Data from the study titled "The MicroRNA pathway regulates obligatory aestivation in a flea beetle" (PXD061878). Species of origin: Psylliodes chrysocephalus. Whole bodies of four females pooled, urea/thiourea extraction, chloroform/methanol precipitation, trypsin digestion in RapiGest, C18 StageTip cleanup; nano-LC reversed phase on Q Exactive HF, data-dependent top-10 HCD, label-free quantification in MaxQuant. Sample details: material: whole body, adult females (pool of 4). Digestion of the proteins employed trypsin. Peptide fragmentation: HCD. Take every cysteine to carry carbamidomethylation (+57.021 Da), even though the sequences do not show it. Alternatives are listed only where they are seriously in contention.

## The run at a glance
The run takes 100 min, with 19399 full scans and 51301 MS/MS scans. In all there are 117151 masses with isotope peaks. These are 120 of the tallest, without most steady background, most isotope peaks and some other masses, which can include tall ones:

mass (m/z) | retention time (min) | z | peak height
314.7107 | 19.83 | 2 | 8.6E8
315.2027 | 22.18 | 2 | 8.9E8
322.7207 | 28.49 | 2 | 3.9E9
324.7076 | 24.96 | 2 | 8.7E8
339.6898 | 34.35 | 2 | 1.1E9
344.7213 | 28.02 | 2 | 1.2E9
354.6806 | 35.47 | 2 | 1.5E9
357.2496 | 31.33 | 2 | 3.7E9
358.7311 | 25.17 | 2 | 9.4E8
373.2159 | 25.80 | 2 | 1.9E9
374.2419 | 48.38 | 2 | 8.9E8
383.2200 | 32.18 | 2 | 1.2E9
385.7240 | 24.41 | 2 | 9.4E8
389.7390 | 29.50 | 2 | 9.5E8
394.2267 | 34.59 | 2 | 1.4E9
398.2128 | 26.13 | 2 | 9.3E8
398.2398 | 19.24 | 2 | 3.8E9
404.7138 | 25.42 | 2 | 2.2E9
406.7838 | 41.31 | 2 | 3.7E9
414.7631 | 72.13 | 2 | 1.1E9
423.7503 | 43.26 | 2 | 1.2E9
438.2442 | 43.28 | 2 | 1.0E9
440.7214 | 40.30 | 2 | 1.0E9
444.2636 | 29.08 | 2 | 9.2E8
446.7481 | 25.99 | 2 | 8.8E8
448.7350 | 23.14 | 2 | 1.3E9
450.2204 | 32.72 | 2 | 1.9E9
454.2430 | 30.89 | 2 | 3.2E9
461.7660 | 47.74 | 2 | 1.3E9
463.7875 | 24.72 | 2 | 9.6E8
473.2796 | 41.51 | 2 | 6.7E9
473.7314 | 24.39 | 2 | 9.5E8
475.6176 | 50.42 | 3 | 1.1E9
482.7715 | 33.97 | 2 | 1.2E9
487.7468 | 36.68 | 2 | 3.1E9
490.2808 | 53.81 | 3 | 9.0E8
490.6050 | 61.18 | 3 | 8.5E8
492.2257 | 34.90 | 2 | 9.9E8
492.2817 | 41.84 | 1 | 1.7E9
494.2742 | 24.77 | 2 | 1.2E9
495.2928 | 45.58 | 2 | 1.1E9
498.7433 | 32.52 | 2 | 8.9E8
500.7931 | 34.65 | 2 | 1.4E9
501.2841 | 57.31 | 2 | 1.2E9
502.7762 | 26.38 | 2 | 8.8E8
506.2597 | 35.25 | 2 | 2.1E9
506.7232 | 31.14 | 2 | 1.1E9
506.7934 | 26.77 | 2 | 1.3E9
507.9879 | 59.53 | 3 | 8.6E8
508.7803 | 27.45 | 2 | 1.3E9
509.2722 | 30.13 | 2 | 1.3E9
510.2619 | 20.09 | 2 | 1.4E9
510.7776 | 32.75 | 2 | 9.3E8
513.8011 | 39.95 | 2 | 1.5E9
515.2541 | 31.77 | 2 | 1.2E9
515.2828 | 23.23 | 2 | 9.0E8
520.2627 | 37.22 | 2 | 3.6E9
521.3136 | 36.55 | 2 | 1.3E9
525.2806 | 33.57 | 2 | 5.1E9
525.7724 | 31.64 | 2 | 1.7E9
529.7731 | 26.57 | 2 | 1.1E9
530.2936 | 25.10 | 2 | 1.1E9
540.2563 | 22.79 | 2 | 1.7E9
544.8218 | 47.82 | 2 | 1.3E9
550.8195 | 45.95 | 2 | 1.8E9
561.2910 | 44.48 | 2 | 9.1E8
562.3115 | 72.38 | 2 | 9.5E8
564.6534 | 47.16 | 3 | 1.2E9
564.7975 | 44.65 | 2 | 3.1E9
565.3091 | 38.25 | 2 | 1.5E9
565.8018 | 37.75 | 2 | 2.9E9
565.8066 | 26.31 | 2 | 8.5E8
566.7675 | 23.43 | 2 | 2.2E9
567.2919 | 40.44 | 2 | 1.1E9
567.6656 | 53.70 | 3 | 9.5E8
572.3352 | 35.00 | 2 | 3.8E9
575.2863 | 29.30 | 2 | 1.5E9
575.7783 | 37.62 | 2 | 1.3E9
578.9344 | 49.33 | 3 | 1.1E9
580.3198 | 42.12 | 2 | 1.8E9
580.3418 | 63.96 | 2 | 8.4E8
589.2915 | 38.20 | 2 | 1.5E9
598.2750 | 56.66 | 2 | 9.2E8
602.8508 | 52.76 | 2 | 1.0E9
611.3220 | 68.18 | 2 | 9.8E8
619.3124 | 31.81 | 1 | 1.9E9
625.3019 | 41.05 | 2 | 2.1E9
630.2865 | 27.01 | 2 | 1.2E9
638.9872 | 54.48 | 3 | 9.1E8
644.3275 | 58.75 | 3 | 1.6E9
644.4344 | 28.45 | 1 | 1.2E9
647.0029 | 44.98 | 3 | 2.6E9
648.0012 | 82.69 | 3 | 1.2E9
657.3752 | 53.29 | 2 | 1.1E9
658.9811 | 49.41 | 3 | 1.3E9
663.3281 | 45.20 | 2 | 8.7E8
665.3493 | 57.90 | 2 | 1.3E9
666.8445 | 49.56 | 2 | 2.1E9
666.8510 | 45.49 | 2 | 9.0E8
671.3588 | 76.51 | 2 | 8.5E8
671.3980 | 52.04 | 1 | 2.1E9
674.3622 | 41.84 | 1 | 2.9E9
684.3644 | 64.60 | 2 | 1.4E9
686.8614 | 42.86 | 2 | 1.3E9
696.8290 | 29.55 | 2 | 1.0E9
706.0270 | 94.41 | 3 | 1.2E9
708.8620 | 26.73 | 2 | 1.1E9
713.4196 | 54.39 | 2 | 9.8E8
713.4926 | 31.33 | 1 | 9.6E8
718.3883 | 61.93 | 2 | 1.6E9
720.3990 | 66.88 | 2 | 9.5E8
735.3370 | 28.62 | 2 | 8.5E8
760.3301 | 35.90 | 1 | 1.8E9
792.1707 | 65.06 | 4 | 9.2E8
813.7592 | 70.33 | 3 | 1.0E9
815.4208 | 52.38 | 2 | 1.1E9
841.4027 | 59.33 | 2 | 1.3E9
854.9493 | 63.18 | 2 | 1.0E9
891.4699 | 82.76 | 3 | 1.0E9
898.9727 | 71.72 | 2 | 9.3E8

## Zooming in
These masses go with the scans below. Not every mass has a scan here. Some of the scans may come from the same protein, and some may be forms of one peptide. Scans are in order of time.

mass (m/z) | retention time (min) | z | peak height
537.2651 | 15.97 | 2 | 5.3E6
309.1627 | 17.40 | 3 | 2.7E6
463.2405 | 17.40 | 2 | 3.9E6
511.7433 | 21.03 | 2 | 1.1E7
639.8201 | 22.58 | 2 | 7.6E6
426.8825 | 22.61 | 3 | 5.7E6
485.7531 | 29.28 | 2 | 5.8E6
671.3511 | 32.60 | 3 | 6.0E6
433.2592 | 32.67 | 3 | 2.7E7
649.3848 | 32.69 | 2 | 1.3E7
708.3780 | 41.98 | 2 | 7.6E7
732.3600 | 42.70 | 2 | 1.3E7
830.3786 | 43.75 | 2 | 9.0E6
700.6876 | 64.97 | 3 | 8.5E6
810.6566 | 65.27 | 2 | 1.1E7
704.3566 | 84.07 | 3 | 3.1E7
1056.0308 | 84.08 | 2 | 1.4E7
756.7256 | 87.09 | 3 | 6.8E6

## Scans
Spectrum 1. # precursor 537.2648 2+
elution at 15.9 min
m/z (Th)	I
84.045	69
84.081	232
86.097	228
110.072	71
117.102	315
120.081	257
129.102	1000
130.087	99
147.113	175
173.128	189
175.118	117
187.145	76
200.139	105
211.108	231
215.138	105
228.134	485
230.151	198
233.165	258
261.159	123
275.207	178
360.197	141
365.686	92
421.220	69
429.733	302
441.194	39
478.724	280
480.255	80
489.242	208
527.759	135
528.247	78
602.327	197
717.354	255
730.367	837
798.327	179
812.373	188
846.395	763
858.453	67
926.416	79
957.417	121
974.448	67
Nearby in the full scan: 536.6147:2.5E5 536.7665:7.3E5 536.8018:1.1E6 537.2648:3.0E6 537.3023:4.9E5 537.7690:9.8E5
ID: VQEDIENAR (confidence 99%)
Matched peaks:
175.118 y1
360.197 y3
489.242 y4
602.327 y5
717.354 y6
846.395 y7
974.448 y8
228.134 b2
957.417 y8-NH3
478.724 y8-H2O 2+
211.108 b2-NH3
200.139 a2
84.045 Imm-E-H2O
86.097 Imm-L/I

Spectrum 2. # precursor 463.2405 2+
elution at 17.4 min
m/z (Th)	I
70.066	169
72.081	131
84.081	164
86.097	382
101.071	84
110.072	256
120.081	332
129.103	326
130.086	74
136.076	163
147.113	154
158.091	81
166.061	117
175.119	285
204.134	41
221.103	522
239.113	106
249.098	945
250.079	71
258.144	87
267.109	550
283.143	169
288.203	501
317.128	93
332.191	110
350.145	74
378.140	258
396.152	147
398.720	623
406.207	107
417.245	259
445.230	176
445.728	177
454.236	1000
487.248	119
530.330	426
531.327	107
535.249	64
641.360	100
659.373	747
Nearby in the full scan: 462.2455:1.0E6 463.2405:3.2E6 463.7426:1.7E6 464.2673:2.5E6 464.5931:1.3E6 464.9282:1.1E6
ID: EHELELR (confidence 99%)
Matched peaks:
175.119 y1
288.203 y2
417.245 y3
530.330 y4
659.373 y5
398.720 y6 2+
267.109 b2
396.152 b3
158.091 y1-NH3
641.360 y5-H2O
249.098 b2-H2O
378.140 b3-H2O
239.113 a2
454.236 precursor-H2O 2+
86.097 Imm-L/I
110.072 Imm-H

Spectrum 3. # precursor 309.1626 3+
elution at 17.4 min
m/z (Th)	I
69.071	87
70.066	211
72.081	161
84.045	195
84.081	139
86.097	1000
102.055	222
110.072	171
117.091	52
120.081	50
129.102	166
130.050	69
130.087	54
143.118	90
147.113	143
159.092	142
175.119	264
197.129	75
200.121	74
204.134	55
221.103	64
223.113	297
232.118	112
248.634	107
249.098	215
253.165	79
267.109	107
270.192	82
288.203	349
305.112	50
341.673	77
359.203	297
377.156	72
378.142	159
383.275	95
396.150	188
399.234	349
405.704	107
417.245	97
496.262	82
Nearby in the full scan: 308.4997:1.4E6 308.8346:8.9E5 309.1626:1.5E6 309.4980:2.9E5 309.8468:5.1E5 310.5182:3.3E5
Same neutral mass as scan 2, in a different charge state and at about the same time. The peaks in common include scan 2's b2, b3, y1, y2 and y3.
ID: EHELELR (confidence 99%)
Matched peaks:
175.119 y1
288.203 y2
417.245 y3
267.109 b2
396.150 b3
270.192 y2-H2O
399.234 y3-H2O
200.121 y3-H2O 2+
249.098 b2-H2O
378.142 b3-H2O
102.055 a1
84.045 Imm-E-H2O
86.097 Imm-L/I
110.072 Imm-H

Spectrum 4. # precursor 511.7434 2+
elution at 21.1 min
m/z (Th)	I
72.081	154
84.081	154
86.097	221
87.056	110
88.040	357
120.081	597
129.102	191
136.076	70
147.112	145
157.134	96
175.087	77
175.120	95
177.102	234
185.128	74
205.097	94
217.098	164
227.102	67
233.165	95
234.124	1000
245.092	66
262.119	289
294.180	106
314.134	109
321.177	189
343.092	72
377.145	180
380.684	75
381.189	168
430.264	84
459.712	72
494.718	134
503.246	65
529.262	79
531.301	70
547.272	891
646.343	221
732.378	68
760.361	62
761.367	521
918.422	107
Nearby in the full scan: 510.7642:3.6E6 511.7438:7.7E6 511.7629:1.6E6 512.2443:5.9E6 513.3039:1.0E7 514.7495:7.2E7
ID: NFDVPESSK (confidence 99%)
Matched peaks:
147.112 y1
321.177 y3
547.272 y5
646.343 y6
761.367 y7
381.189 y7 2+
262.119 b2
377.145 b3
129.102 y1-H2O
217.098 y4-NH3 2+
529.262 y5-H2O
245.092 b2-NH3
87.056 a1
234.124 a2
227.102 internal PE
314.134 internal PES
72.081 Imm-V
84.081 Imm-K-NH3
88.040 Imm-D
120.081 Imm-F

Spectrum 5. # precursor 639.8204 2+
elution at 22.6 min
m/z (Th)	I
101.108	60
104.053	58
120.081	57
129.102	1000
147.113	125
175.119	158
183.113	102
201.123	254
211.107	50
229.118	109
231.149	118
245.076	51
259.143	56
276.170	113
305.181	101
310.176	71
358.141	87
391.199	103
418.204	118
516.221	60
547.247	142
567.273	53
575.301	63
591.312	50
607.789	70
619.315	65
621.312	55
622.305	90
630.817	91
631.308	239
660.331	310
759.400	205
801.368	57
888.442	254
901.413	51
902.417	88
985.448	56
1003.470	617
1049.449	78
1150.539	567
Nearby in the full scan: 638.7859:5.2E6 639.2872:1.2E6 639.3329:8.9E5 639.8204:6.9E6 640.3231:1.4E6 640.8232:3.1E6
ID: KFDEVLENER (confidence 99%)
Matched peaks:
175.119 y1
418.204 y3
547.247 y4
660.331 y5
759.400 y6
888.442 y7
1003.470 y8
1150.539 y9
276.170 b2
391.199 b3
619.315 b5
259.143 b2-NH3
101.108 a1
591.312 a5
630.817 precursor-H2O 2+
631.308 precursor-NH3 2+
201.123 internal EV-CO
211.107 internal EV-H2O
229.118 internal EV
245.076 internal DE
120.081 Imm-F

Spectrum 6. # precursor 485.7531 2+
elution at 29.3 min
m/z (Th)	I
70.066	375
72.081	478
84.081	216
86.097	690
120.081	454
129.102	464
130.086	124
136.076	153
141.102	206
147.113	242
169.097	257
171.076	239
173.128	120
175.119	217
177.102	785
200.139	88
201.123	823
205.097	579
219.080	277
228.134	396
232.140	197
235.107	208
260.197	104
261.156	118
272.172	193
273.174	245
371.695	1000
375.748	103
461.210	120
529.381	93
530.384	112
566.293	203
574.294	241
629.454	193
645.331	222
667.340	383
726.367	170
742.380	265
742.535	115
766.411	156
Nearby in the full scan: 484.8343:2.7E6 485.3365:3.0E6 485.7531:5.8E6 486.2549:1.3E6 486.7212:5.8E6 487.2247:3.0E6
ID: GFVTGFTNK (confidence 99%)
Matched peaks:
147.113 y1
261.156 y2
566.293 y5
667.340 y6
766.411 y7
205.097 b2
129.102 y1-H2O
130.086 y1-NH3
177.102 a2
72.081 Imm-V
84.081 Imm-K-NH3
120.081 Imm-F

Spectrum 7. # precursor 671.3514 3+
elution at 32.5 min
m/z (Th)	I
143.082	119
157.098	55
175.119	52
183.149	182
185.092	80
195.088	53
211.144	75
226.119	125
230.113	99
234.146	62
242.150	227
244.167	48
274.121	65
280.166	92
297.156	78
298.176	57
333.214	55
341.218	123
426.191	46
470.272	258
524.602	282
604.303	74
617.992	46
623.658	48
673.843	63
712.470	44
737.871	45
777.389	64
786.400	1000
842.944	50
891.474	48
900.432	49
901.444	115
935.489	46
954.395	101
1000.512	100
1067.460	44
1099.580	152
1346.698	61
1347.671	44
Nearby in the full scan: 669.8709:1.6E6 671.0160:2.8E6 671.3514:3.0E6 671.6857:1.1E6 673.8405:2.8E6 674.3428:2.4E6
ID: AASPIPQAELNDEKVDVSK with an M+1 precursor (confidence 90%)
Matched peaks:
234.146 y2
333.214 y3
1346.698 y12
673.843 y12 2+
737.871 y13 2+
786.400 y14 2+
842.944 y15 2+
891.474 y16 2+
623.658 y17 3+
143.082 b2
230.113 b3
777.389 y14-H2O 2+
280.166 internal SPI-H2O
297.156 internal PQA
298.176 internal SPI

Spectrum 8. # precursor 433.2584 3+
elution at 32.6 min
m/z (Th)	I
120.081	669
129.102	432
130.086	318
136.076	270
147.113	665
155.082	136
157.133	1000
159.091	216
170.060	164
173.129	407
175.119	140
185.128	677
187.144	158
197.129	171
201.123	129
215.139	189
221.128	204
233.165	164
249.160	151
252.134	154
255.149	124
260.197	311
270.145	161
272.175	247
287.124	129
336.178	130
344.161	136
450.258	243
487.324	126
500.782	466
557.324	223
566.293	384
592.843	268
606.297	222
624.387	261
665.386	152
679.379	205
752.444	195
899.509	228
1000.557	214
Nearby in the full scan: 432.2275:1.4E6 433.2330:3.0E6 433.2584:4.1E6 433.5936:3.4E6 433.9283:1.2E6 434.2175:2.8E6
ID: IALTFQHQVLK (confidence 99%)
Matched peaks:
147.113 y1
260.197 y2
487.324 y4
624.387 y5
752.444 y6
899.509 y7
450.258 y7 2+
1000.557 y8
500.782 y8 2+
557.324 y9 2+
592.843 y10 2+
185.128 b2
129.102 y1-H2O
130.086 y1-NH3
157.133 a2
187.144 internal LT-CO
197.129 internal LT-H2O
215.139 internal LT
120.081 Imm-F

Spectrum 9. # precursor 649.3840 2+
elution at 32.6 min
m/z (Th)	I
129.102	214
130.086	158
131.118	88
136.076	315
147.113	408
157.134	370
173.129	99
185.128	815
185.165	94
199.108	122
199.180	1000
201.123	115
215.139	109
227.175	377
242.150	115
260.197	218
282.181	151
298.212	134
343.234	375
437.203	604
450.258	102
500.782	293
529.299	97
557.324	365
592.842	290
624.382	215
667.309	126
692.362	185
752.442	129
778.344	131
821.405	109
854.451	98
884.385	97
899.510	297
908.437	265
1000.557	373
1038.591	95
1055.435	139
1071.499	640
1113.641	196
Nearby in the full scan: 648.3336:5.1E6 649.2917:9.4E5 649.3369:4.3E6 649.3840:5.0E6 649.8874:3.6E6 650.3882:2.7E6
The same neutral mass as scan 8, at another charge and at about the same time. Recurring here: scan 8's y5, y6, y7, y7 2+, y8, y8 2+, y9 2+ and y10 2+.
ID: IALTFQHQVLK (confidence 99%)
Matched peaks:
147.113 y1
260.197 y2
624.382 y5
752.442 y6
899.510 y7
450.258 y7 2+
1000.557 y8
500.782 y8 2+
1113.641 y9
557.324 y9 2+
592.842 y10 2+
185.128 b2
298.212 b3
129.102 y1-H2O
130.086 y1-NH3
157.134 a2
215.139 internal LT

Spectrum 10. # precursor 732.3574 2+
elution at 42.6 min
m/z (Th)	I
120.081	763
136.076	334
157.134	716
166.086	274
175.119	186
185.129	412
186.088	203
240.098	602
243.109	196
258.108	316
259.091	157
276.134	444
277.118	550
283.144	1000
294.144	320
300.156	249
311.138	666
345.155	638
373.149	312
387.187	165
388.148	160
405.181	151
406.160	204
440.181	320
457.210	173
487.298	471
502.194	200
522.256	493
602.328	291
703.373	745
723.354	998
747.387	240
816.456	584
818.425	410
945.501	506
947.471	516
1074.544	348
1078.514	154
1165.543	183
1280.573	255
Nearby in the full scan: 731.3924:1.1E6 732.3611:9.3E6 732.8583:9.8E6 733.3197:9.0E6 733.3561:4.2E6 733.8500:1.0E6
ID: QGGFEELTDAQIR (confidence 99%)
Matched peaks:
175.119 y1
487.298 y4
602.328 y5
703.373 y6
816.456 y7
945.501 y8
1074.544 y9
186.088 b2
243.109 b3
373.149 b4-NH3
502.194 b5-NH3
723.354 precursor-H2O 2+
388.148 internal FEE-H2O
406.160 internal FEE
120.081 Imm-F

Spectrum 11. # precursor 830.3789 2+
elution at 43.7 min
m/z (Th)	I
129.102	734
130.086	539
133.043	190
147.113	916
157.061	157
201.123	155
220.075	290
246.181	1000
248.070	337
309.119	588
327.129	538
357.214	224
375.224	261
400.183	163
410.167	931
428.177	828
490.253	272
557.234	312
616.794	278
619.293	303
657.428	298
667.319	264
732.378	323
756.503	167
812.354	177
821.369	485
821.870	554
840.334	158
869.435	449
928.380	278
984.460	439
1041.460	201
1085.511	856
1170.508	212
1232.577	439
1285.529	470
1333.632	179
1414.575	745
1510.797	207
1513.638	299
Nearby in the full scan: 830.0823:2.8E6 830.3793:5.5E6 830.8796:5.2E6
ID: [Gln->pyro-Glu]-QSQTFTDHLEDEVK (confidence 99%)
Matched peaks:
147.113 y1
246.181 y2
375.224 y3
490.253 y4
619.293 y5
732.378 y6
869.435 y7
984.460 y8
1085.511 y9
1232.577 y10
616.794 y10 2+
1333.632 y11
667.319 y11 2+
327.129 b3
428.177 b4
928.380 b8
1041.460 b9
1170.508 b10
1285.529 b11
1414.575 b12
1513.638 b13
129.102 y1-H2O
130.086 y1-NH3
357.214 y3-H2O
309.119 b3-H2O
410.167 b4-H2O
557.234 b5-H2O
400.183 a4
821.369 precursor-H2O 2+
821.870 precursor-NH3 2+

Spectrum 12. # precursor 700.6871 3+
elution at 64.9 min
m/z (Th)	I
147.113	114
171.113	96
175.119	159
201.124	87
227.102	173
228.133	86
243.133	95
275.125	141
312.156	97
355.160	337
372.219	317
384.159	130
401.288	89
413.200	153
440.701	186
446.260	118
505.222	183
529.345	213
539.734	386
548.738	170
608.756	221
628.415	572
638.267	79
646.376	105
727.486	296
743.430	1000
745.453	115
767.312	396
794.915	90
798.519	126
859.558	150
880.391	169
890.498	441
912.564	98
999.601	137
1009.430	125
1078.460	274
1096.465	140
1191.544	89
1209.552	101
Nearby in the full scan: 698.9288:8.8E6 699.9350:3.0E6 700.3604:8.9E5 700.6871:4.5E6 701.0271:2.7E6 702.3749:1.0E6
ID: HHFSEELESLFPTVDLAK with an M+1 precursor (confidence 99%)
Matched peaks:
147.113 y1
446.260 y4
646.376 y6
743.430 y7
372.219 y7 2+
890.498 y8
275.125 b2
638.267 b5
767.312 b6
384.159 b6 2+
880.391 b7
440.701 b7 2+
1009.430 b8
505.222 b8 2+
1096.465 b9
548.738 b9 2+
1209.552 b10
201.124 y2-NH3
1078.460 b9-H2O
539.734 b9-H2O 2+
1191.544 b10-H2O
243.133 internal EL
413.200 internal PTVD

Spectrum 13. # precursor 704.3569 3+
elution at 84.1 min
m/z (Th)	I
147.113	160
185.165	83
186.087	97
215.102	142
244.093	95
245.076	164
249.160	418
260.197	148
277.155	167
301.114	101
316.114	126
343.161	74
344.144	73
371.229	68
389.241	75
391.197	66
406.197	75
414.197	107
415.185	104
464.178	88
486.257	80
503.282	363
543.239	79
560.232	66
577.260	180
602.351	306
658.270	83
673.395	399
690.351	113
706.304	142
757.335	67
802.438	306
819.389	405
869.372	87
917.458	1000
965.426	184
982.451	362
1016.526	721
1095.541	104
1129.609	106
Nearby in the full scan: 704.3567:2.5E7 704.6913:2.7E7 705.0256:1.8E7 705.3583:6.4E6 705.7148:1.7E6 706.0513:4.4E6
ID: LYNADIEYIVDEAVNEIK (confidence 99%)
Matched peaks:
147.113 y1
260.197 y2
389.241 y3
503.282 y4
602.351 y5
673.395 y6
802.438 y7
917.458 y8
1016.526 y9
1129.609 y10
277.155 b2
391.197 b3
577.260 b5
690.351 b6
819.389 b7
982.451 b8
1095.541 b9
371.229 y3-H2O
486.257 y4-NH3
560.232 b5-NH3
965.426 b8-NH3
249.160 a2
186.087 internal NA
215.102 internal VD
244.093 internal NE
245.076 internal DE
301.114 internal NAD
316.114 internal DEA
343.161 internal VNE
344.144 internal VDE
406.197 internal IEY
414.197 internal NADI
415.185 internal VDEA
464.178 internal YNAD

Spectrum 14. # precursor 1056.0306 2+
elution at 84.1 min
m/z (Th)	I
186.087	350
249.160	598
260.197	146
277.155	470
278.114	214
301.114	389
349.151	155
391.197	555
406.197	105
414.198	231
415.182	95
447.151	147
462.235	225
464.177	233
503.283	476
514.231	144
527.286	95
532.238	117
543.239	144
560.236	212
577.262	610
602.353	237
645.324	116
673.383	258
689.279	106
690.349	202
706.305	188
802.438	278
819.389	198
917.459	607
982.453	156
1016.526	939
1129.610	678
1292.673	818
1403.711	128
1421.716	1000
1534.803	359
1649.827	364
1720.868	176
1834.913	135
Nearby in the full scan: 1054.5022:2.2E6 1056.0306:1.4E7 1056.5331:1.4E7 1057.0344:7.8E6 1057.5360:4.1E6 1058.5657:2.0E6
Same neutral mass as scan 13, at another charge and at about the same time. The peaks in common include that scan's y2, y4, y5, y6, y7, y8, y9 and y10.
ID: LYNADIEYIVDEAVNEIK (confidence 99%)
Matched peaks:
260.197 y2
503.283 y4
602.353 y5
673.383 y6
802.438 y7
917.459 y8
1016.526 y9
1129.610 y10
1292.673 y11
1421.716 y12
1534.803 y13
1649.827 y14
1720.868 y15
1834.913 y16
277.155 b2
391.197 b3
462.235 b4
577.262 b5
690.349 b6
819.389 b7
982.453 b8
1403.711 y12-H2O
560.236 b5-NH3
249.160 a2
186.087 internal NA
278.114 internal YN
301.114 internal NAD
349.151 internal YNA
406.197 internal IEY
414.198 internal NADI
415.182 internal VDEA
464.177 internal YNAD

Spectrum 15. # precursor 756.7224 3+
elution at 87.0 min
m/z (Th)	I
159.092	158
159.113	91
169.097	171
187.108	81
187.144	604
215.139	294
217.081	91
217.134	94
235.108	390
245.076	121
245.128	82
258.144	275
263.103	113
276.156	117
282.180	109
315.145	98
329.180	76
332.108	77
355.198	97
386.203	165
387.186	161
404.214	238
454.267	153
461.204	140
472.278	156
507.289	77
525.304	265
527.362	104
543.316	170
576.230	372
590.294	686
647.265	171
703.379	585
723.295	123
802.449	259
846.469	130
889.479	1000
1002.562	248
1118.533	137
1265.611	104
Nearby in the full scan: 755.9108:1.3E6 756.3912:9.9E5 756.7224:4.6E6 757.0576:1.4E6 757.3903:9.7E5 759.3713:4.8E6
ID: TLTGVAPFTDDFISVLWQEK with an M+1 precursor (confidence 99%)
Matched peaks:
276.156 y2
404.214 y3
590.294 y4
703.379 y5
802.449 y6
889.479 y7
1002.562 y8
215.139 b2
472.278 b5
543.316 b6
1118.533 b11
1265.611 b12
258.144 y2-H2O
386.203 y3-H2O
387.186 y3-NH3
355.198 b4-H2O
454.267 b5-H2O
525.304 b6-H2O
187.144 a2
159.113 internal SV-CO
169.097 internal AP
187.108 internal SV
217.081 internal TD
217.134 internal PF-CO
235.108 internal DF-CO
245.128 internal PF
263.103 internal DF
315.145 internal WQ
329.180 internal TGVA
332.108 internal TDD
461.204 internal PFTD
576.230 internal PFTDD
723.295 internal PFTDDF
159.092 Imm-W

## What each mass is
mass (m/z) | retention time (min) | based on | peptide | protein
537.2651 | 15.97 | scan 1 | VQEDIENAR | MICOS complex subunit MIC60 (A0A9P0D8Y2)
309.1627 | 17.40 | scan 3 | EHELELR | MICOS complex subunit MIC60 (A0A9P0D8Y2)
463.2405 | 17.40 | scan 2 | EHELELR | MICOS complex subunit MIC60 (A0A9P0D8Y2)
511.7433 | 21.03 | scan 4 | NFDVPESSK | MICOS complex subunit MIC60 (A0A9P0D8Y2)
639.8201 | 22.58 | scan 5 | KFDEVLENER | MICOS complex subunit MIC60 (A0A9P0D8Y2)
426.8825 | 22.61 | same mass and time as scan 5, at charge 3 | KFDEVLENER | MICOS complex subunit MIC60 (A0A9P0D8Y2)
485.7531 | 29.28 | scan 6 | GFVTGFTNK | MICOS complex subunit MIC60 (A0A9P0D8Y2)
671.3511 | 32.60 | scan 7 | AASPIPQAELNDEKVDVSK with an M+1 precursor | MICOS complex subunit MIC60 (A0A9P0D8Y2)
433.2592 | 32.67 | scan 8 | IALTFQHQVLK | MICOS complex subunit MIC60 (A0A9P0D8Y2)
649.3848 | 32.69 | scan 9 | IALTFQHQVLK | MICOS complex subunit MIC60 (A0A9P0D8Y2)
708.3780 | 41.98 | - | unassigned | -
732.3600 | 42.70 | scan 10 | QGGFEELTDAQIR | MICOS complex subunit MIC60 (A0A9P0D8Y2)
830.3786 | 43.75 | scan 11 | [Gln->pyro-Glu]-QSQTFTDHLEDEVK | MICOS complex subunit MIC60 (A0A9P0D8Y2)
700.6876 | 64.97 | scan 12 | HHFSEELESLFPTVDLAK with an M+1 precursor | MICOS complex subunit MIC60 (A0A9P0D8Y2)
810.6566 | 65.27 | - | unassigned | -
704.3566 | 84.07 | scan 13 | LYNADIEYIVDEAVNEIK | MICOS complex subunit MIC60 (A0A9P0D8Y2)
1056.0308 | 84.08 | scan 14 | LYNADIEYIVDEAVNEIK | MICOS complex subunit MIC60 (A0A9P0D8Y2)
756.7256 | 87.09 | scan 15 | TLTGVAPFTDDFISVLWQEK with an M+1 precursor | MICOS complex subunit MIC60 (A0A9P0D8Y2)

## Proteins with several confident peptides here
- Scans 1, 2, 3, 4, 5, 6, 7, 8, 9, 10, 11, 12, 13, 14 and 15: 12 peptides of MICOS complex subunit MIC60 (PSYICH_LOCUS14393, A0A9P0D8Y2). These scans cover residues 85-104, 120-128, 233-250, 293-301, 311-319, 344-361, 409-421, 431-441, 445-451, 457-470, 483-492 and 636-654 of its 723 residues.